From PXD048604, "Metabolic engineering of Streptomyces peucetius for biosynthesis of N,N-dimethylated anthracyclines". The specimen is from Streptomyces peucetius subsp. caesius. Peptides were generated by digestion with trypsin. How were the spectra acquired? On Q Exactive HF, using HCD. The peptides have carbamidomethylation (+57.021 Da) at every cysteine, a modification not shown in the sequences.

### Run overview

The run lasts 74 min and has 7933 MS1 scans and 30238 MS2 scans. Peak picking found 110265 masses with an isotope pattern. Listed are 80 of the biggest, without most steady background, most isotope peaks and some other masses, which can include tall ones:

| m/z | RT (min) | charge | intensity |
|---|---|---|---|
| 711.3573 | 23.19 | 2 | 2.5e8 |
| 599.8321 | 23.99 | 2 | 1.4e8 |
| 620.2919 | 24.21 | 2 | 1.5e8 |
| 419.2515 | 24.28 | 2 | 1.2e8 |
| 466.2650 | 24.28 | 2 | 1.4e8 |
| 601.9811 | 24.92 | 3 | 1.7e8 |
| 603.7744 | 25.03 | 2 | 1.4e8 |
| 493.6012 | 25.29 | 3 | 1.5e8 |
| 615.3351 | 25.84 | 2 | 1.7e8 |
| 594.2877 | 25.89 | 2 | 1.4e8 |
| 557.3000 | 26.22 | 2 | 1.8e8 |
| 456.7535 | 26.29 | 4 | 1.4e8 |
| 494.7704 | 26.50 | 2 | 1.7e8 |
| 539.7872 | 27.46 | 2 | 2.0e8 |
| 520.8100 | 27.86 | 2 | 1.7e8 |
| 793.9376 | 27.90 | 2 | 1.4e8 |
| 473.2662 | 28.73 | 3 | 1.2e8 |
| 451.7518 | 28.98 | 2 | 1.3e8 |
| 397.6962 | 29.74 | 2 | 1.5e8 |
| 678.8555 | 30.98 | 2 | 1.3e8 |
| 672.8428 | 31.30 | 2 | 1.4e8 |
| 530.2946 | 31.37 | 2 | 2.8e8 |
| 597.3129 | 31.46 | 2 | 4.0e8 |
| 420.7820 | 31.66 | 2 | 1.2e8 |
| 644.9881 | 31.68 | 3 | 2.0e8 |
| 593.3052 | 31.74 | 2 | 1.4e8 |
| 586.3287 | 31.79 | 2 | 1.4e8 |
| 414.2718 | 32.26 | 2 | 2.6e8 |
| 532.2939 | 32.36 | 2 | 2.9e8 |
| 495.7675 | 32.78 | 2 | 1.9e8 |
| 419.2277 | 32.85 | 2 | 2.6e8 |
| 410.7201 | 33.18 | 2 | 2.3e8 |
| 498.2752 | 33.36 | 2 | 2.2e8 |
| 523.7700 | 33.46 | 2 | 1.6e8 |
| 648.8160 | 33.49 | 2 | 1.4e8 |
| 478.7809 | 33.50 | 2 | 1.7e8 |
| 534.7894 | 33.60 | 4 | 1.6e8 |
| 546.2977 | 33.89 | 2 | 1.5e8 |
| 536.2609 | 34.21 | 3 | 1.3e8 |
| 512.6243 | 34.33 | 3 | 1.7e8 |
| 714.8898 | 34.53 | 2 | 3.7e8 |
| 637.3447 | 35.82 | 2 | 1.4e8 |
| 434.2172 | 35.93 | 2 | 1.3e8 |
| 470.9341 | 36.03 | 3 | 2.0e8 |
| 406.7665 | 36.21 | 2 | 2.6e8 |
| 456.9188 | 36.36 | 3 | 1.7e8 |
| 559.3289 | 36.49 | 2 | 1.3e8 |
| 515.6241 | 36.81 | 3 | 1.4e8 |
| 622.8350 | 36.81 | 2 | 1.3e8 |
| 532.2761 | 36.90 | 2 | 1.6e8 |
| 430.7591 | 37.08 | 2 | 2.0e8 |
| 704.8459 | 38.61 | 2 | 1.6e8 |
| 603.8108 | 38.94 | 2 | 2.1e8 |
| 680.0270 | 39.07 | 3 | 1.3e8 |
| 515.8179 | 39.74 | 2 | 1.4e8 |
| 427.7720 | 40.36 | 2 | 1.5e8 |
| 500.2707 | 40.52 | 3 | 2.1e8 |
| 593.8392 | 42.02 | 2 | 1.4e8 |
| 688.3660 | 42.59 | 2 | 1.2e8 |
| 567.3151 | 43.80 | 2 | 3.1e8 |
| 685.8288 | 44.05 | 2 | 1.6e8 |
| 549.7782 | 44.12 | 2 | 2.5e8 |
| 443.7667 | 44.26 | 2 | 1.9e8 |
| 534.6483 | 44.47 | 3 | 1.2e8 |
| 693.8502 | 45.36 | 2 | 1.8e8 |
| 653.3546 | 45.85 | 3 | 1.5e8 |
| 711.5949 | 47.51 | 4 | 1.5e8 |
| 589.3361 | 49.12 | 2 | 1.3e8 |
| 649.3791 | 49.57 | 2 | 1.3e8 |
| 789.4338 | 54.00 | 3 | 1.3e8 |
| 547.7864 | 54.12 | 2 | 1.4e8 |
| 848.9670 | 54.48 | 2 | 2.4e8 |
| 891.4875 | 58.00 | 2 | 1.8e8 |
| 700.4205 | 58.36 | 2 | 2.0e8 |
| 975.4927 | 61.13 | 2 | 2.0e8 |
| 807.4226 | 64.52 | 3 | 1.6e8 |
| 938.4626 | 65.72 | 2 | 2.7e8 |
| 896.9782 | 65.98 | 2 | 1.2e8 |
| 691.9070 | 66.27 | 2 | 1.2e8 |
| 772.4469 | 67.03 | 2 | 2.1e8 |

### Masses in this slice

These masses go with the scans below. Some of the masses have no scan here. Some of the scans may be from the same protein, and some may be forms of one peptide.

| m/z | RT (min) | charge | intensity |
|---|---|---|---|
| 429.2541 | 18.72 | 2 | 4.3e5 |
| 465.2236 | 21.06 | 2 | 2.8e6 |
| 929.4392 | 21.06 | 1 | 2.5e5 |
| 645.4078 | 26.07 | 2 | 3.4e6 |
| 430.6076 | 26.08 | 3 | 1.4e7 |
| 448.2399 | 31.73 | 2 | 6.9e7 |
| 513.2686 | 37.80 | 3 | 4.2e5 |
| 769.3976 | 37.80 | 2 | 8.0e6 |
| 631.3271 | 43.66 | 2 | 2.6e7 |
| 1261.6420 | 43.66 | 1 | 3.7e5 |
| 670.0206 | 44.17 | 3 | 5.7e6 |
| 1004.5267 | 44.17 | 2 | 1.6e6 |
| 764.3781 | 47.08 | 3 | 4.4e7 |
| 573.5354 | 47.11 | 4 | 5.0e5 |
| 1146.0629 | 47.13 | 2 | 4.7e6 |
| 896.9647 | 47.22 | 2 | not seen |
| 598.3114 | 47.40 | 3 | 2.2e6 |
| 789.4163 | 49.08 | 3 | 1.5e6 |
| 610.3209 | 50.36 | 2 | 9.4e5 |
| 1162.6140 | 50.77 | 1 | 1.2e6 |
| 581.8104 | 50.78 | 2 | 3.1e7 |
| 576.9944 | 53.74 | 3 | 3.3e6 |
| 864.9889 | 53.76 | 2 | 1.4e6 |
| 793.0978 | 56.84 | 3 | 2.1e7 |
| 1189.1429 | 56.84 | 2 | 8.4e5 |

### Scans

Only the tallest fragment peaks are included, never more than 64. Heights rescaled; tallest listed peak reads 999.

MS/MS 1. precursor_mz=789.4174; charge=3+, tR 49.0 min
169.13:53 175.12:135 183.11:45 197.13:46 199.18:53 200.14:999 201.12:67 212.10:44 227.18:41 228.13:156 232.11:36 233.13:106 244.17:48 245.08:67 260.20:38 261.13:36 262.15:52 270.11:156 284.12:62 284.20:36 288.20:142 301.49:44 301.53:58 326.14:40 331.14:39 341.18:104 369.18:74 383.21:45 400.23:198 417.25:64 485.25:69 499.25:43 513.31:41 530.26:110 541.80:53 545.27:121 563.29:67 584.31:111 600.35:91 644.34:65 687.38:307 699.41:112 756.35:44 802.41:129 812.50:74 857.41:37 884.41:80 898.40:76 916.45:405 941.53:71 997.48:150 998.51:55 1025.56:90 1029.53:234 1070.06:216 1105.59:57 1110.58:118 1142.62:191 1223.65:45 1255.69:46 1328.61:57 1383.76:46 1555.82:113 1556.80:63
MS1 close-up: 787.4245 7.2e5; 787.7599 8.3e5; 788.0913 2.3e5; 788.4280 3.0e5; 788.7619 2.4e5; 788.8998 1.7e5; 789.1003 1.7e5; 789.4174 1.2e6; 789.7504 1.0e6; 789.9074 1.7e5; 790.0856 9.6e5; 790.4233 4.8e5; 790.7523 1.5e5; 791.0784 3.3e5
ID: GLPQDVSKGDQVLINDGNVELR
Conf.: very likely, 90%
Protein: Pyruvate kinase (pyk, A0ABY6IF33)
Fragment annotation: {"y1": 175.12, "y2": 288.20, "y3": 417.25, "y6": 687.38, "y7": 802.41, "y8": 916.45, "y9": 1029.53, "y10": 1142.62, "b10": 997.48, "b10++": 499.25, "b11++": 563.29}

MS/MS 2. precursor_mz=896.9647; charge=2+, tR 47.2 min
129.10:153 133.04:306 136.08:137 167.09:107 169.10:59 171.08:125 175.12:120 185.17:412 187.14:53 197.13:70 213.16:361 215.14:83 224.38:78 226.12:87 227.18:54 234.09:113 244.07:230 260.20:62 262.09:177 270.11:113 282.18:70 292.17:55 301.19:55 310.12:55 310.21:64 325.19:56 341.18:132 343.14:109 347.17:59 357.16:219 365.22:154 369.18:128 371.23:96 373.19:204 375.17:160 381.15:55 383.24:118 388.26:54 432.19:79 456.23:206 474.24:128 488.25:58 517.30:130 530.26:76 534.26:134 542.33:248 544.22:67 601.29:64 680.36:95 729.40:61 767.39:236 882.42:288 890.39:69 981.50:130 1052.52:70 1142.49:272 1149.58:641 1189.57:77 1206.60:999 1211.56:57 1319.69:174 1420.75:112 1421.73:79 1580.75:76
ID: IVCTLGPAVDSYEQLK
Conf.: near certain, 99%
Protein: Pyruvate kinase (pyk, A0ABY6IF33)
Fragment annotation: {"y2": 260.20, "y3": 388.26, "y4": 517.30, "y5": 680.36, "y6": 767.39, "y7": 882.42, "y8": 981.50, "y9": 1052.52, "y10": 1149.58, "y11": 1206.60, "y12": 1319.69, "y13": 1420.75, "y14": 1580.75, "b2": 213.16, "b3": 373.19, "b4": 474.24, "y1-H2O": 129.10, "y3-NH3": 371.23, "y11-NH3": 1189.57, "b4-H2O": 456.23, "a2": 185.17, "int(PA)": 169.10, "int(TL-CO)": 187.14, "int(TL-H2O)": 197.13, "int(TL)": 215.14, "int(GPA)": 226.12, "int(CT-CO)": 234.09, "int(CT-H2O)": 244.07, "int(CT)": 262.09, "int(GPAV)": 325.19, "int(CTL-H2O)": 357.16, "int(CTL)": 375.17, "int(CTLG)": 432.19, "int(YEQL)": 534.26, "imm. C(cam)": 133.04, "imm. Y": 136.08}

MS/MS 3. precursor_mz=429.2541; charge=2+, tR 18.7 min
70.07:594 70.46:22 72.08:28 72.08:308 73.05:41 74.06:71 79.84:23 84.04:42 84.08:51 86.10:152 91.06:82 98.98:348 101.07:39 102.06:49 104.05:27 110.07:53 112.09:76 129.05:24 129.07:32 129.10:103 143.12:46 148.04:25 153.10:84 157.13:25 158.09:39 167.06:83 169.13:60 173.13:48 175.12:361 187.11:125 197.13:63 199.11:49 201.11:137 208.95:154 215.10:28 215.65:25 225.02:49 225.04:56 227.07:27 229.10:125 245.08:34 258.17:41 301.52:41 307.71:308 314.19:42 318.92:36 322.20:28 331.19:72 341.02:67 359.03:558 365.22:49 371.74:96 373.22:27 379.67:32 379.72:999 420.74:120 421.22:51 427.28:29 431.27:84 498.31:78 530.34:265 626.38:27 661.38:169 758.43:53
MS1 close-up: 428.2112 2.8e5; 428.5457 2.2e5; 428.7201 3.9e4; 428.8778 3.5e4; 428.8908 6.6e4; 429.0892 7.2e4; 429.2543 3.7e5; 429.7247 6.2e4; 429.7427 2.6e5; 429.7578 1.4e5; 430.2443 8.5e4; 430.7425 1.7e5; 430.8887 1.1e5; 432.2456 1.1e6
ID: VPMVQKR
Conf.: very likely, 95%
Protein: Pyruvate kinase (pyk, A0ABY6IF33)
Fragment annotation: {"y1": 175.12, "y3": 431.27, "y4": 530.34, "y5": 661.38, "y5++": 331.19, "y6": 758.43, "y6++": 379.72, "b2": 197.13, "y1-NH3": 158.09, "a2": 169.13, "p-NH3++": 420.74, "int(PM-CO)": 201.11, "int(PM)": 229.10, "imm. P": 70.07, "imm. V": 72.08, "imm. Q-NH3": 84.04, "imm. K-NH3": 84.08, "imm. Q": 101.07, "imm. M": 104.05, "imm. R-NH3": 112.09}

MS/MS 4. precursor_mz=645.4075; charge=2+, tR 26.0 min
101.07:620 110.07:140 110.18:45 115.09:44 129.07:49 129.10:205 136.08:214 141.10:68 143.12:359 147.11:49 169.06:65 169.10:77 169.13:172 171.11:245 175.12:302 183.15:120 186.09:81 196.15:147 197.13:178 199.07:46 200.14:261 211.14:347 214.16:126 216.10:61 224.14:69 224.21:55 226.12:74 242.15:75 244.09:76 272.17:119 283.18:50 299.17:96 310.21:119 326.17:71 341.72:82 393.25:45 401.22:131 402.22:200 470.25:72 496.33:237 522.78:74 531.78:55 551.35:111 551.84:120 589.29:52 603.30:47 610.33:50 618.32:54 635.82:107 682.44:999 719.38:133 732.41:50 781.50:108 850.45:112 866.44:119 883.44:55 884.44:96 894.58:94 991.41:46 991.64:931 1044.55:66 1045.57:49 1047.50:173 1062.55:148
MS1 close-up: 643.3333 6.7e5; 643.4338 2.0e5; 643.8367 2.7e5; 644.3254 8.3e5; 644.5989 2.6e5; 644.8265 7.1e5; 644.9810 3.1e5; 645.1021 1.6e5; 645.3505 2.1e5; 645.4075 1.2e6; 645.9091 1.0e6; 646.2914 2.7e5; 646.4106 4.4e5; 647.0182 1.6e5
ID: GLQPLVPGKKPR
Conf.: near certain, 99%
Protein: Pyruvate kinase (pyk, A0ABY6IF33)
Fragment annotation: {"y1": 175.12, "y2": 272.17, "y6": 682.44, "y6++": 341.72, "y7": 781.50, "y8": 894.58, "y9": 991.64, "y9++": 496.33, "b2": 171.11, "b3": 299.17, "y10-NH3++": 551.84, "a2": 143.12, "int(PGK)": 283.18, "int(PLV)": 310.21, "imm. Q": 101.07}

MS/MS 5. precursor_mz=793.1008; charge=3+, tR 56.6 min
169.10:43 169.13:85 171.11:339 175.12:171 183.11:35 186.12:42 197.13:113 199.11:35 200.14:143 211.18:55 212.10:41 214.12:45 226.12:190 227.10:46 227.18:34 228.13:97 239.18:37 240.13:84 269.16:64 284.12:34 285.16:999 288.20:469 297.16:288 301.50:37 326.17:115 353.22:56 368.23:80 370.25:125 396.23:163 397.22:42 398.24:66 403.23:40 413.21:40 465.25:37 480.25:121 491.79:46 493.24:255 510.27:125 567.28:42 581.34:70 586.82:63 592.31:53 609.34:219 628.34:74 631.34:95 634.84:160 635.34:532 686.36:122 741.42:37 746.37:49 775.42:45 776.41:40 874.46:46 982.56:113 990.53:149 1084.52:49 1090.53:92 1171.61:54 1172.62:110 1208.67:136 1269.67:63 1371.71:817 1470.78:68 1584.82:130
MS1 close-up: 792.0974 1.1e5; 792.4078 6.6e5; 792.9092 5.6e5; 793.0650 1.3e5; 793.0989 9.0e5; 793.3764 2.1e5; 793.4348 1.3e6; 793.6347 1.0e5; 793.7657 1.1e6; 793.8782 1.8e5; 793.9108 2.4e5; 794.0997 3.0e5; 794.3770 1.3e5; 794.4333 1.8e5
ID: GINLPGAAVNVPALSEKDVEDLR
Conf.: near certain, 99%
Protein: Pyruvate kinase (pyk, A0ABY6IF33)
Fragment annotation: {"y1": 175.12, "y2": 288.20, "y3": 403.23, "y5": 631.34, "y6": 746.37, "y7": 874.46, "y9": 1090.53, "y12": 1371.71, "y12++": 686.36, "y13": 1470.78, "y14": 1584.82, "y19++": 990.53, "b2": 171.11, "b3": 285.16, "b4": 398.24, "a4": 370.25, "int(PA)": 169.10, "int(VP-CO)": 169.13, "int(VN-CO)": 186.12, "int(VP)": 197.13, "int(IN-CO)": 200.14, "int(VN)": 214.12, "int(PGA)": 226.12, "int(IN)": 228.13, "int(PGAA)": 297.16, "int(PGAAV)": 396.23, "int(PGAAVN)": 510.27}

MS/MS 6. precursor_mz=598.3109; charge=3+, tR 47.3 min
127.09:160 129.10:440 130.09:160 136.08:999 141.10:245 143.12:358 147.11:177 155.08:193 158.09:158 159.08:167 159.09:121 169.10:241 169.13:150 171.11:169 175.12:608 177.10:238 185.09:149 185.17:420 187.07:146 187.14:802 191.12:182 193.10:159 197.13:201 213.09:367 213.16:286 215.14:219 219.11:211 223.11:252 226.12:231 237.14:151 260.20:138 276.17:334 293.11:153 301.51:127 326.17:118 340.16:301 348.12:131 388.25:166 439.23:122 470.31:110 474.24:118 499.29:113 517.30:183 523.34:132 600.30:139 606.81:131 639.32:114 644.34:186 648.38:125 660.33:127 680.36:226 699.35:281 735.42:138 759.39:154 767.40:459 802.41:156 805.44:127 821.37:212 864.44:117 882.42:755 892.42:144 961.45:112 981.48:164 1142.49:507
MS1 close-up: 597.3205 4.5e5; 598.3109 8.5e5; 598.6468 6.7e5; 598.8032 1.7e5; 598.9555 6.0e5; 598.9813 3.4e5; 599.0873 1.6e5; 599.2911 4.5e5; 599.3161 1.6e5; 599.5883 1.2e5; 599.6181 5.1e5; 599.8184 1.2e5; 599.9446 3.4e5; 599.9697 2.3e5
Same neutral mass as scan 2, in a different charge state and at about the same time. The peaks in common include that scan's b4, y2, y3, y4, y5, y6, y7 and y8.
ID: IVCTLGPAVDSYEQLK
Conf.: near certain, 99%
Protein: Pyruvate kinase (pyk, A0ABY6IF33)
Fragment annotation: {"y1": 147.11, "y2": 260.20, "y3": 388.25, "y4": 517.30, "y5": 680.36, "y6": 767.40, "y7": 882.42, "y8": 981.48, "b2": 213.16, "b4": 474.24, "b6": 644.34, "y1-H2O": 129.10, "y1-NH3": 130.09, "y4-H2O": 499.29, "a2": 185.17, "int(GPA)": 226.12, "imm. Y": 136.08}

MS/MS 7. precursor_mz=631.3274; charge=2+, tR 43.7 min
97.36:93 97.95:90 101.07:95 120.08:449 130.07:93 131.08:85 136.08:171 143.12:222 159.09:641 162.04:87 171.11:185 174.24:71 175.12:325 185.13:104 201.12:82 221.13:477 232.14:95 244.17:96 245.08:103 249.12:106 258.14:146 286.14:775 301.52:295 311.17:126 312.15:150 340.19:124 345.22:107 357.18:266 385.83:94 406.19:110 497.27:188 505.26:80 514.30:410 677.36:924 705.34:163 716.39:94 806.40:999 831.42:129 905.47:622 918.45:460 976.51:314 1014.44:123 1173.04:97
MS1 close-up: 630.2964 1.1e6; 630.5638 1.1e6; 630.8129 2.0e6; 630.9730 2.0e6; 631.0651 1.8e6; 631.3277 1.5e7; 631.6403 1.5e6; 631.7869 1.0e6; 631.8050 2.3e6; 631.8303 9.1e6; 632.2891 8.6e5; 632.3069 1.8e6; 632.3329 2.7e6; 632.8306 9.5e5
ID: GDLAVEYPLER
Conf.: near certain, 99%
Protein: Pyruvate kinase (pyk, A0ABY6IF33)
Fragment annotation: {"y1": 175.12, "y4": 514.30, "y5": 677.36, "y6": 806.40, "y7": 905.47, "y8": 976.51, "b3": 286.14, "b4": 357.18, "y4-NH3": 497.27, "a3": 258.14, "int(AV-CO)": 143.12, "int(AV)": 171.11, "int(LA)": 185.13, "int(PLE)": 340.19, "imm. Y": 136.08}
Likely also present: TGWSDEEILGR (2+, m/z 631.80): y2 232.14, y3 345.22, y6 716.39, y7 831.42, y8 918.45

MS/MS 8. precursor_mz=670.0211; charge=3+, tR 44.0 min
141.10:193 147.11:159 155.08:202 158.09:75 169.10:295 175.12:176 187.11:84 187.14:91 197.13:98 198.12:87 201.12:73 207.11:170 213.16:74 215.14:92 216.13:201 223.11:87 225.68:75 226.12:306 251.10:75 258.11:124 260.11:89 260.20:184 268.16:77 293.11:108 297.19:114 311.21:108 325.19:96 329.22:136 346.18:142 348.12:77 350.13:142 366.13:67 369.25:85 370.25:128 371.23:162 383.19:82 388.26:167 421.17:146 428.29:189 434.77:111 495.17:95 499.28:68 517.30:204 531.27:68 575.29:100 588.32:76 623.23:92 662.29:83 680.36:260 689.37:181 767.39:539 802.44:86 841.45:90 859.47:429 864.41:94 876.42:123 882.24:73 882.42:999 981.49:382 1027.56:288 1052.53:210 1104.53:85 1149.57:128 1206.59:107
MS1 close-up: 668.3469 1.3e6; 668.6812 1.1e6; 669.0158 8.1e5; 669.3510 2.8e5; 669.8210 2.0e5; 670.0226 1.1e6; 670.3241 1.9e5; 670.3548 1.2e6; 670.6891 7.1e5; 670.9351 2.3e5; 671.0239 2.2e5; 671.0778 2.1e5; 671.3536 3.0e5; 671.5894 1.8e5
Compared with scan 2, the neutral mass is about 215.13 Da heavier. Shared peaks include that scan's y4, y5, y6, y7, y8, y9, y10 and y11. Moved by the same mass: scan 2's b2 to 428.29 (b4 here), b3 to 588.32 (b5 here), b4 to 689.37 (b6 here).
ID: SKIVCTLGPAVDSYEQLK
Conf.: near certain, 99%
Protein: Pyruvate kinase (pyk, A0ABY6IF33)
Fragment annotation: {"y1": 147.11, "y2": 260.20, "y3": 388.26, "y4": 517.30, "y5": 680.36, "y6": 767.39, "y7": 882.42, "y8": 981.49, "y9": 1052.53, "y10": 1149.57, "y10++": 575.29, "y11": 1206.59, "b2": 216.13, "b3": 329.22, "b4": 428.29, "b5": 588.32, "b6": 689.37, "b7": 802.44, "b8": 859.47, "b10": 1027.56, "y3-H2O": 370.25, "y3-NH3": 371.23, "y4-H2O": 499.28, "y7-H2O": 864.41, "b2-H2O": 198.12, "b3-H2O": 311.21, "b8-H2O": 841.45, "int(PA-CO)": 141.10, "int(GP)": 155.08, "int(PA)": 169.10, "int(TL-CO)": 187.14, "int(TL-H2O)": 197.13, "int(IV)": 213.16, "int(TL)": 215.14, "int(SY-CO)": 223.11, "int(GPA)": 226.12, "int(SY)": 251.10, "int(EQ)": 258.11, "int(VC)": 260.11, "int(LGP)": 268.16, "int(YE)": 293.11, "int(DSY-H2O)": 348.12, "int(DSY)": 366.13, "int(PAVD)": 383.19, "int(YEQ)": 421.17, "int(DSYE)": 495.17}

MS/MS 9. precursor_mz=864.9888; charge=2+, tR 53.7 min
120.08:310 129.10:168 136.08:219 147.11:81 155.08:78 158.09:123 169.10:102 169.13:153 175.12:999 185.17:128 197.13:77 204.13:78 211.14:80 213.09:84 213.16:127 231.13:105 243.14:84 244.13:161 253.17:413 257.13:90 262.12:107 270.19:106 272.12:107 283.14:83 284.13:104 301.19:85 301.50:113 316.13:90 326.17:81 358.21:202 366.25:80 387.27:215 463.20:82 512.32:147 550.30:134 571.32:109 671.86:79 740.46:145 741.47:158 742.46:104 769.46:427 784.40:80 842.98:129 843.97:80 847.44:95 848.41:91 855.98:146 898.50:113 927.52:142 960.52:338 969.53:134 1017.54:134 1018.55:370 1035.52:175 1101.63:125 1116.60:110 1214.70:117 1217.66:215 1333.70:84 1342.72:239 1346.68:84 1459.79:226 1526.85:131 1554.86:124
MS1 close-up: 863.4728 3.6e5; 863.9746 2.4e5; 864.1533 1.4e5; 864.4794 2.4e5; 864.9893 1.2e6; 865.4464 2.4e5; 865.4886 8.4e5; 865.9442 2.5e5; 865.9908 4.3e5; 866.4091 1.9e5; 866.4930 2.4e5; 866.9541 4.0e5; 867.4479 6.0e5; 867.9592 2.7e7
ID: IRLETFAEGPVELVR
Conf.: near certain, 99%
Protein: Pyruvate kinase (pyk, A0ABY6IF33)
Fragment annotation: {"y1": 175.12, "y3": 387.27, "y7": 769.46, "y8": 898.50, "y9": 969.53, "y10": 1116.60, "y11": 1217.66, "y12": 1346.68, "y13": 1459.79, "b2": 270.19, "b4": 512.32, "b8": 960.52, "b9": 1017.54, "b12": 1342.72, "b12++": 671.86, "b14": 1554.86, "y1-NH3": 158.09, "y10-NH3++": 550.30, "b2-NH3": 253.17, "b3-NH3": 366.25, "p-H2O++": 855.98, "int(GP)": 155.08, "int(PV-CO)": 169.13, "int(LV-CO)": 185.17, "int(PV)": 197.13, "int(LV)": 213.16, "int(LE)": 243.14, "int(EGP)": 284.13, "int(PVE)": 326.17, "imm. F": 120.08}

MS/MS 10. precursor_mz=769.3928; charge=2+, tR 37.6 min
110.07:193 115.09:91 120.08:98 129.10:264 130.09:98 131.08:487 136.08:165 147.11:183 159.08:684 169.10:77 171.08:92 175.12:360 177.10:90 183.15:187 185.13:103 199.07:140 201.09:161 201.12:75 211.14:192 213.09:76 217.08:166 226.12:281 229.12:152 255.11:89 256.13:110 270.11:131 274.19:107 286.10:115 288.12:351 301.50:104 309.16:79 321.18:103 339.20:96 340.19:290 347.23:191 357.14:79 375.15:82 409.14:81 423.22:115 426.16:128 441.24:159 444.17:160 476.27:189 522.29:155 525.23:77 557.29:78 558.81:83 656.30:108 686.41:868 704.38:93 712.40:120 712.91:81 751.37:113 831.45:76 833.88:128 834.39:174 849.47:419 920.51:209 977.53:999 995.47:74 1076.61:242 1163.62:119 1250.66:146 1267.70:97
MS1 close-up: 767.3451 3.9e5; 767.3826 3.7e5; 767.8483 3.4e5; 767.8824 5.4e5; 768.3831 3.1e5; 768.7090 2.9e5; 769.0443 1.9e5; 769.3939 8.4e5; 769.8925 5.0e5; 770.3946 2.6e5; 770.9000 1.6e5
ID: SAESSVGAYPIETVK
Conf.: near certain, 99%
Protein: Pyruvate kinase (pyk, A0ABY6IF33)
Fragment annotation: {"y1": 147.11, "y3": 347.23, "y4": 476.27, "y6": 686.41, "y7": 849.47, "y8": 920.51, "y9": 977.53, "y11": 1163.62, "y12": 1250.66, "b2": 159.08, "b3": 288.12, "b4": 375.15, "y1-H2O": 129.10, "y1-NH3": 130.09, "b3-H2O": 270.11, "b4-H2O": 357.14, "a2": 131.08, "int(PI-CO)": 183.15, "int(ES-H2O)": 199.07, "int(AE)": 201.09, "int(TV)": 201.12, "int(PI)": 211.14, "int(ES)": 217.08, "int(PIE)": 340.19, "int(PIET)": 441.24, "imm. Y": 136.08}

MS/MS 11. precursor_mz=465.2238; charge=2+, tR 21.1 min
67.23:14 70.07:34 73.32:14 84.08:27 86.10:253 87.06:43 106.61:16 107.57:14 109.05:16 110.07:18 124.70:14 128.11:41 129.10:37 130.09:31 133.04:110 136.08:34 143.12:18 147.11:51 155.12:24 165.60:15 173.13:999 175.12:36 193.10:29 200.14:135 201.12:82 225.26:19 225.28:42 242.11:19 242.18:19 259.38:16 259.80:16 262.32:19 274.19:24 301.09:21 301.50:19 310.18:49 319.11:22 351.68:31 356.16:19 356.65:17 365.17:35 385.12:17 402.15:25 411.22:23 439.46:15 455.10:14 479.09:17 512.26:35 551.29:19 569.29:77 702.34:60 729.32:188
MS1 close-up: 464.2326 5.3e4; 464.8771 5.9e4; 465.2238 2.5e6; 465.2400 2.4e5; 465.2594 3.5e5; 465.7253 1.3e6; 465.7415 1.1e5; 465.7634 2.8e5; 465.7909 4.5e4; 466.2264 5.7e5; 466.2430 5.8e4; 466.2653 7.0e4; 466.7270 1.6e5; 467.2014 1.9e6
ID: SICGTTYK
Conf.: near certain, 99%
Protein: Pyruvate kinase (pyk, A0ABY6IF33)
Fragment annotation: {"y1": 147.11, "y2": 310.18, "y3": 411.22, "y5": 569.29, "y6": 729.32, "y6++": 365.17, "b2": 201.12, "y1-H2O": 129.10, "y1-NH3": 130.09, "y5-H2O": 551.29, "y6-H2O++": 356.16, "y6-NH3++": 356.65, "a2": 173.13, "int(CGT-H2O)": 301.09, "int(CGT)": 319.11, "imm. K-NH3": 84.08, "imm. L/I": 86.10, "imm. C(cam)": 133.04, "imm. Y": 136.08}

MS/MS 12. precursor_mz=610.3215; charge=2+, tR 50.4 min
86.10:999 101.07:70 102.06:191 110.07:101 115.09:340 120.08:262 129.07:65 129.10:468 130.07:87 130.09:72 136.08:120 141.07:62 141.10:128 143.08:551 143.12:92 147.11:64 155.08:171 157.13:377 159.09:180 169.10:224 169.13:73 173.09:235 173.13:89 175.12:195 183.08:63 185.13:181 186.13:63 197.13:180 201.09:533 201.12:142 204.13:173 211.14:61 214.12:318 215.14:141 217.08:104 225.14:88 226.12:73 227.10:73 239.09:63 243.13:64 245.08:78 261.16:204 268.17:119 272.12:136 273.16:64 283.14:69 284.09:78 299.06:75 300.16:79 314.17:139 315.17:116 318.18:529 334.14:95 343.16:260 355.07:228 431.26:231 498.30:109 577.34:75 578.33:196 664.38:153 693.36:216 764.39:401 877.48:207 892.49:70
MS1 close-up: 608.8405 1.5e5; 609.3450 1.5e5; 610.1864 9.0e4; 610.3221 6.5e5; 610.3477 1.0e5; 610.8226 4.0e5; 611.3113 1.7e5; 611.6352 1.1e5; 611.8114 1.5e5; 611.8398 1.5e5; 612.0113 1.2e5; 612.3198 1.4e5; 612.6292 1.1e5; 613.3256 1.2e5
ID: none found

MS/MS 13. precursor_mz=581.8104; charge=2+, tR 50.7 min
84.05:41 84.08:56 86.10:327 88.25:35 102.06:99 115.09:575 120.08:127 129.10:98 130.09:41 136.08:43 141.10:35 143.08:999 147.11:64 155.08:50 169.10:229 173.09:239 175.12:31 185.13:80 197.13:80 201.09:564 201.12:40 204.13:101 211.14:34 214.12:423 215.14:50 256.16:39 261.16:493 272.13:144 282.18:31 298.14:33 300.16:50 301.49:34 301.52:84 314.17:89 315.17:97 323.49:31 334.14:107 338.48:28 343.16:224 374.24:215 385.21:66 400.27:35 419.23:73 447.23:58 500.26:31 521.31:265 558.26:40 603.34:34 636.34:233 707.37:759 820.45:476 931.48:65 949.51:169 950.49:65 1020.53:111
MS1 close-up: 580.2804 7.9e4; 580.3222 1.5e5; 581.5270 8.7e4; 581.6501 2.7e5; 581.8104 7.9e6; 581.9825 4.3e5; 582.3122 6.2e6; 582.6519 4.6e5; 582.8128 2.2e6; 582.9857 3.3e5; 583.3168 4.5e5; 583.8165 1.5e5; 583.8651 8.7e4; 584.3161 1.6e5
ID: AAAEIADFLGGK
Conf.: near certain, 99%
Protein: Pyruvate kinase (pyk, A0ABY6IF33)
Fragment annotation: {"y1": 147.11, "y2": 204.13, "y3": 261.16, "y4": 374.24, "y5": 521.31, "y6": 636.34, "y7": 707.37, "y8": 820.45, "y9": 949.51, "y10": 1020.53, "b2": 143.08, "b3": 214.12, "b4": 343.16, "y1-H2O": 129.10, "y1-NH3": 130.09, "y9-H2O": 931.48, "a2": 115.09, "a4": 315.17, "int(AE-CO)": 173.09, "int(IA)": 185.13, "int(AE)": 201.09, "int(AAE)": 272.13, "int(IAD)": 300.16, "int(AEI)": 314.17, "int(ADF)": 334.14, "int(AAEI)": 385.21, "int(IADF)": 447.23, "imm. E-H2O": 84.05, "imm. K-NH3": 84.08, "imm. L/I": 86.10, "imm. E": 102.06, "imm. F": 120.08}

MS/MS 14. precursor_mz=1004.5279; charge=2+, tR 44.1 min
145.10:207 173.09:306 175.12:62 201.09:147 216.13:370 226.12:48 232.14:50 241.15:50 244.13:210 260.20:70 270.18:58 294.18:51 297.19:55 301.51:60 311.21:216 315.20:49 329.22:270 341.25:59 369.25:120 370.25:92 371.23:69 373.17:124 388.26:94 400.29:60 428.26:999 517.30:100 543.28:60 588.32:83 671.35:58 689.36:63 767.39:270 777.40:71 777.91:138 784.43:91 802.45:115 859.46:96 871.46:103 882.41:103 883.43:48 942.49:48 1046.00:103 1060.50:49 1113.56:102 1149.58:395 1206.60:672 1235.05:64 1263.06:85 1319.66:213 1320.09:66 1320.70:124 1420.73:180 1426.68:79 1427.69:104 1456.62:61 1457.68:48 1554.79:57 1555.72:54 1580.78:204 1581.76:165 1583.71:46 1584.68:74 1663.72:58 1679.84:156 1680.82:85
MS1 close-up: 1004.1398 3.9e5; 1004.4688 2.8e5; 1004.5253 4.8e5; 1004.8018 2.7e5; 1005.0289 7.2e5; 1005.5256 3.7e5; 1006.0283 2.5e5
Same neutral mass as scan 8, at another charge and at about the same time. Recurring here: scan 8's b8, y2, y3, y4, y6, y7, y10 and y11.
ID: SKIVCTLGPAVDSYEQLK
Conf.: near certain, 99%
Protein: Pyruvate kinase (pyk, A0ABY6IF33)
Fragment annotation: {"y2": 260.20, "y3": 388.26, "y4": 517.30, "y6": 767.39, "y7": 882.41, "y10": 1149.58, "y11": 1206.60, "y13": 1420.73, "y14": 1580.78, "y15": 1679.84, "b2": 216.13, "b3": 329.22, "b5": 588.32, "b6": 689.36, "b7": 802.45, "b8": 859.46, "y3-H2O": 370.25, "y3-NH3": 371.23, "b3-H2O": 311.21, "b6-H2O": 671.35, "b7-H2O": 784.43, "int(GPA)": 226.12, "int(KIV)": 341.25, "int(AVDS)": 373.17}

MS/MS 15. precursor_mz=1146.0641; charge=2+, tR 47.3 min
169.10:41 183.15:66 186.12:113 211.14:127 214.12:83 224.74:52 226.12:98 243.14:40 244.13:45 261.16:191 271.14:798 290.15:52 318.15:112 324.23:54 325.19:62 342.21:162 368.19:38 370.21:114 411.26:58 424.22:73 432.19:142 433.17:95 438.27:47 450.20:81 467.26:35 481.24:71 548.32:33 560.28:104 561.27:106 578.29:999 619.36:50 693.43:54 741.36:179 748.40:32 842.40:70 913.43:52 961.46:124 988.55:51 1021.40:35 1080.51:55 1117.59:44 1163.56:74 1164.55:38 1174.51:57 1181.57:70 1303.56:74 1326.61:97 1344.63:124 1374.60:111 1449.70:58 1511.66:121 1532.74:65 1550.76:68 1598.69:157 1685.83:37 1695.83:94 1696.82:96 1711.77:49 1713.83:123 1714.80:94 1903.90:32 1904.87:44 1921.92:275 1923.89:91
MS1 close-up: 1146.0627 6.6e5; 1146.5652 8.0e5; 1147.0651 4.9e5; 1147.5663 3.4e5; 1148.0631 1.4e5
ID: GVNVPLLSHAECTATYPGYNK
Conf.: near certain, 99%
Fragment annotation: {"y2": 261.16, "y3": 424.22, "y4": 481.24, "y5": 578.29, "y6": 741.36, "y7": 842.40, "y8": 913.43, "y10": 1174.51, "y11": 1303.56, "y12": 1374.60, "y13": 1511.66, "y14": 1598.69, "y15": 1711.77, "y17": 1921.92, "y17++": 961.46, "b3": 271.14, "b4": 370.21, "b5": 467.26, "b7": 693.43, "b10": 988.55, "b11": 1117.59, "b14": 1449.70, "b15": 1550.76, "b16": 1713.83, "y2-NH3": 244.13, "y5-NH3": 561.27, "y17-H2O": 1903.90, "y17-NH3": 1904.87, "b15-H2O": 1532.74, "b16-H2O": 1695.83, "b16-NH3": 1696.82, "a3": 243.14, "a4": 342.21, "a16": 1685.83, "int(PL-CO)": 183.15, "int(VN-CO)": 186.12, "int(PL)": 211.14, "int(VN)": 214.12, "int(YPG)": 318.15, "int(PLL)": 324.23, "int(PLLS)": 411.26, "int(PGYN)": 432.19, "int(PLLSH)": 548.32, "int(PLLSHA)": 619.36}

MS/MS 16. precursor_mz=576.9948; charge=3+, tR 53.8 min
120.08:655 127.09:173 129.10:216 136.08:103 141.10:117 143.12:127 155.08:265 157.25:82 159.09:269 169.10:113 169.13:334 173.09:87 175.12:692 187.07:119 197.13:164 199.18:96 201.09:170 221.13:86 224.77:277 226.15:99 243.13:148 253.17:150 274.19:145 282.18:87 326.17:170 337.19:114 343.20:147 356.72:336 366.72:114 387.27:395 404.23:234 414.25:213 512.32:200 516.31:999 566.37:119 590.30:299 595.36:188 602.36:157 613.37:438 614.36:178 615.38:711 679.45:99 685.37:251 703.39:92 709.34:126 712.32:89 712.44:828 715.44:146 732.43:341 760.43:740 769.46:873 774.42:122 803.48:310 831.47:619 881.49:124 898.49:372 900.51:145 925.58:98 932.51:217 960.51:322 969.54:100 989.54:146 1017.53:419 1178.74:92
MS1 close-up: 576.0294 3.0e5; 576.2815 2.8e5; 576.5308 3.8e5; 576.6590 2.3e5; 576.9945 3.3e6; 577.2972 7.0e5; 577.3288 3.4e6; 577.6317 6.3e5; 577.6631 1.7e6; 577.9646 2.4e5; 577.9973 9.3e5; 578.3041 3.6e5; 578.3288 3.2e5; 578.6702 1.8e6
Same neutral mass as scan 9, in a different charge state and at about the same time. The peaks in common include scan 9's b4, b8, b9, y1, y3, y7, y8 and y9.
ID: IRLETFAEGPVELVR
Conf.: near certain, 99%
Protein: Pyruvate kinase (pyk, A0ABY6IF33)
Fragment annotation: {"y1": 175.12, "y2": 274.19, "y3": 387.27, "y4": 516.31, "y5": 615.38, "y6": 712.44, "y6++": 356.72, "y7": 769.46, "y8": 898.49, "y9": 969.54, "b4": 512.32, "b5": 613.37, "b6": 760.43, "b7": 831.47, "b8": 960.51, "b9": 1017.53, "b2-NH3": 253.17, "b2-NH3++": 127.09, "b5-H2O": 595.36, "a7": 803.48, "a9": 989.54, "int(GP)": 155.08, "int(PV-CO)": 169.13, "int(AE-CO)": 173.09, "int(EG)": 187.07, "int(PV)": 197.13, "int(AE)": 201.09, "int(LE)": 243.13, "imm. F": 120.08}

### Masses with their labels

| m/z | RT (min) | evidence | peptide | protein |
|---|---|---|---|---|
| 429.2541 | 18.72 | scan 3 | VPMVQKR | pyk |
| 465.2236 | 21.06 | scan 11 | SICGTTYK | pyk |
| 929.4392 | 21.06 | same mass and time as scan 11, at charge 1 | SICGTTYK | pyk |
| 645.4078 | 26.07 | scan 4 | GLQPLVPGKKPR | pyk |
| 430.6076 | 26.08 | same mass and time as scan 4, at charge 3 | GLQPLVPGKKPR | pyk |
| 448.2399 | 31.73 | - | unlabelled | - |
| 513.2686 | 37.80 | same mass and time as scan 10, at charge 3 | SAESSVGAYPIETVK | pyk |
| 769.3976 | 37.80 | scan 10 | SAESSVGAYPIETVK | pyk |
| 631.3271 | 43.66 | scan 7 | GDLAVEYPLER | pyk |
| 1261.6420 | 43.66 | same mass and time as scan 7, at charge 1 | GDLAVEYPLER | pyk |
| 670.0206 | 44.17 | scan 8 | SKIVCTLGPAVDSYEQLK | pyk |
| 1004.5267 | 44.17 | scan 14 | SKIVCTLGPAVDSYEQLK | pyk |
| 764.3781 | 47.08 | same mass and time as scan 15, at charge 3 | GVNVPLLSHAECTATYPGYNK | - |
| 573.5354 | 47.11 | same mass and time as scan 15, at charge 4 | GVNVPLLSHAECTATYPGYNK | - |
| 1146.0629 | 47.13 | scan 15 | GVNVPLLSHAECTATYPGYNK | - |
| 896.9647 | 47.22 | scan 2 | IVCTLGPAVDSYEQLK | pyk |
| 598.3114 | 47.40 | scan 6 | IVCTLGPAVDSYEQLK | pyk |
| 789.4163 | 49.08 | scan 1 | GLPQDVSKGDQVLINDGNVELR | pyk |
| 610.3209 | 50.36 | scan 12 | unlabelled | - |
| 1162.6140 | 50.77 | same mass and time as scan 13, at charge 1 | AAAEIADFLGGK | pyk |
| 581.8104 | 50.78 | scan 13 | AAAEIADFLGGK | pyk |
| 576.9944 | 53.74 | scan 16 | IRLETFAEGPVELVR | pyk |
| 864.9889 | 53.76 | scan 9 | IRLETFAEGPVELVR | pyk |
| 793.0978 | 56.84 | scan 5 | GINLPGAAVNVPALSEKDVEDLR | pyk |
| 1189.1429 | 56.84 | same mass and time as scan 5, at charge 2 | GINLPGAAVNVPALSEKDVEDLR | pyk |

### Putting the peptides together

- Scans 1, 2, 3, 4, 5, 6, 7, 8, 9, 10, 11, 13, 14 and 16: 11 peptides of Pyruvate kinase (pyk, A0ABY6IF33). These scans cover residues 4-21, 72-86, 102-131, 155-177, 242-259, 309-323, 340-351 and 360-371 of its 476 residues.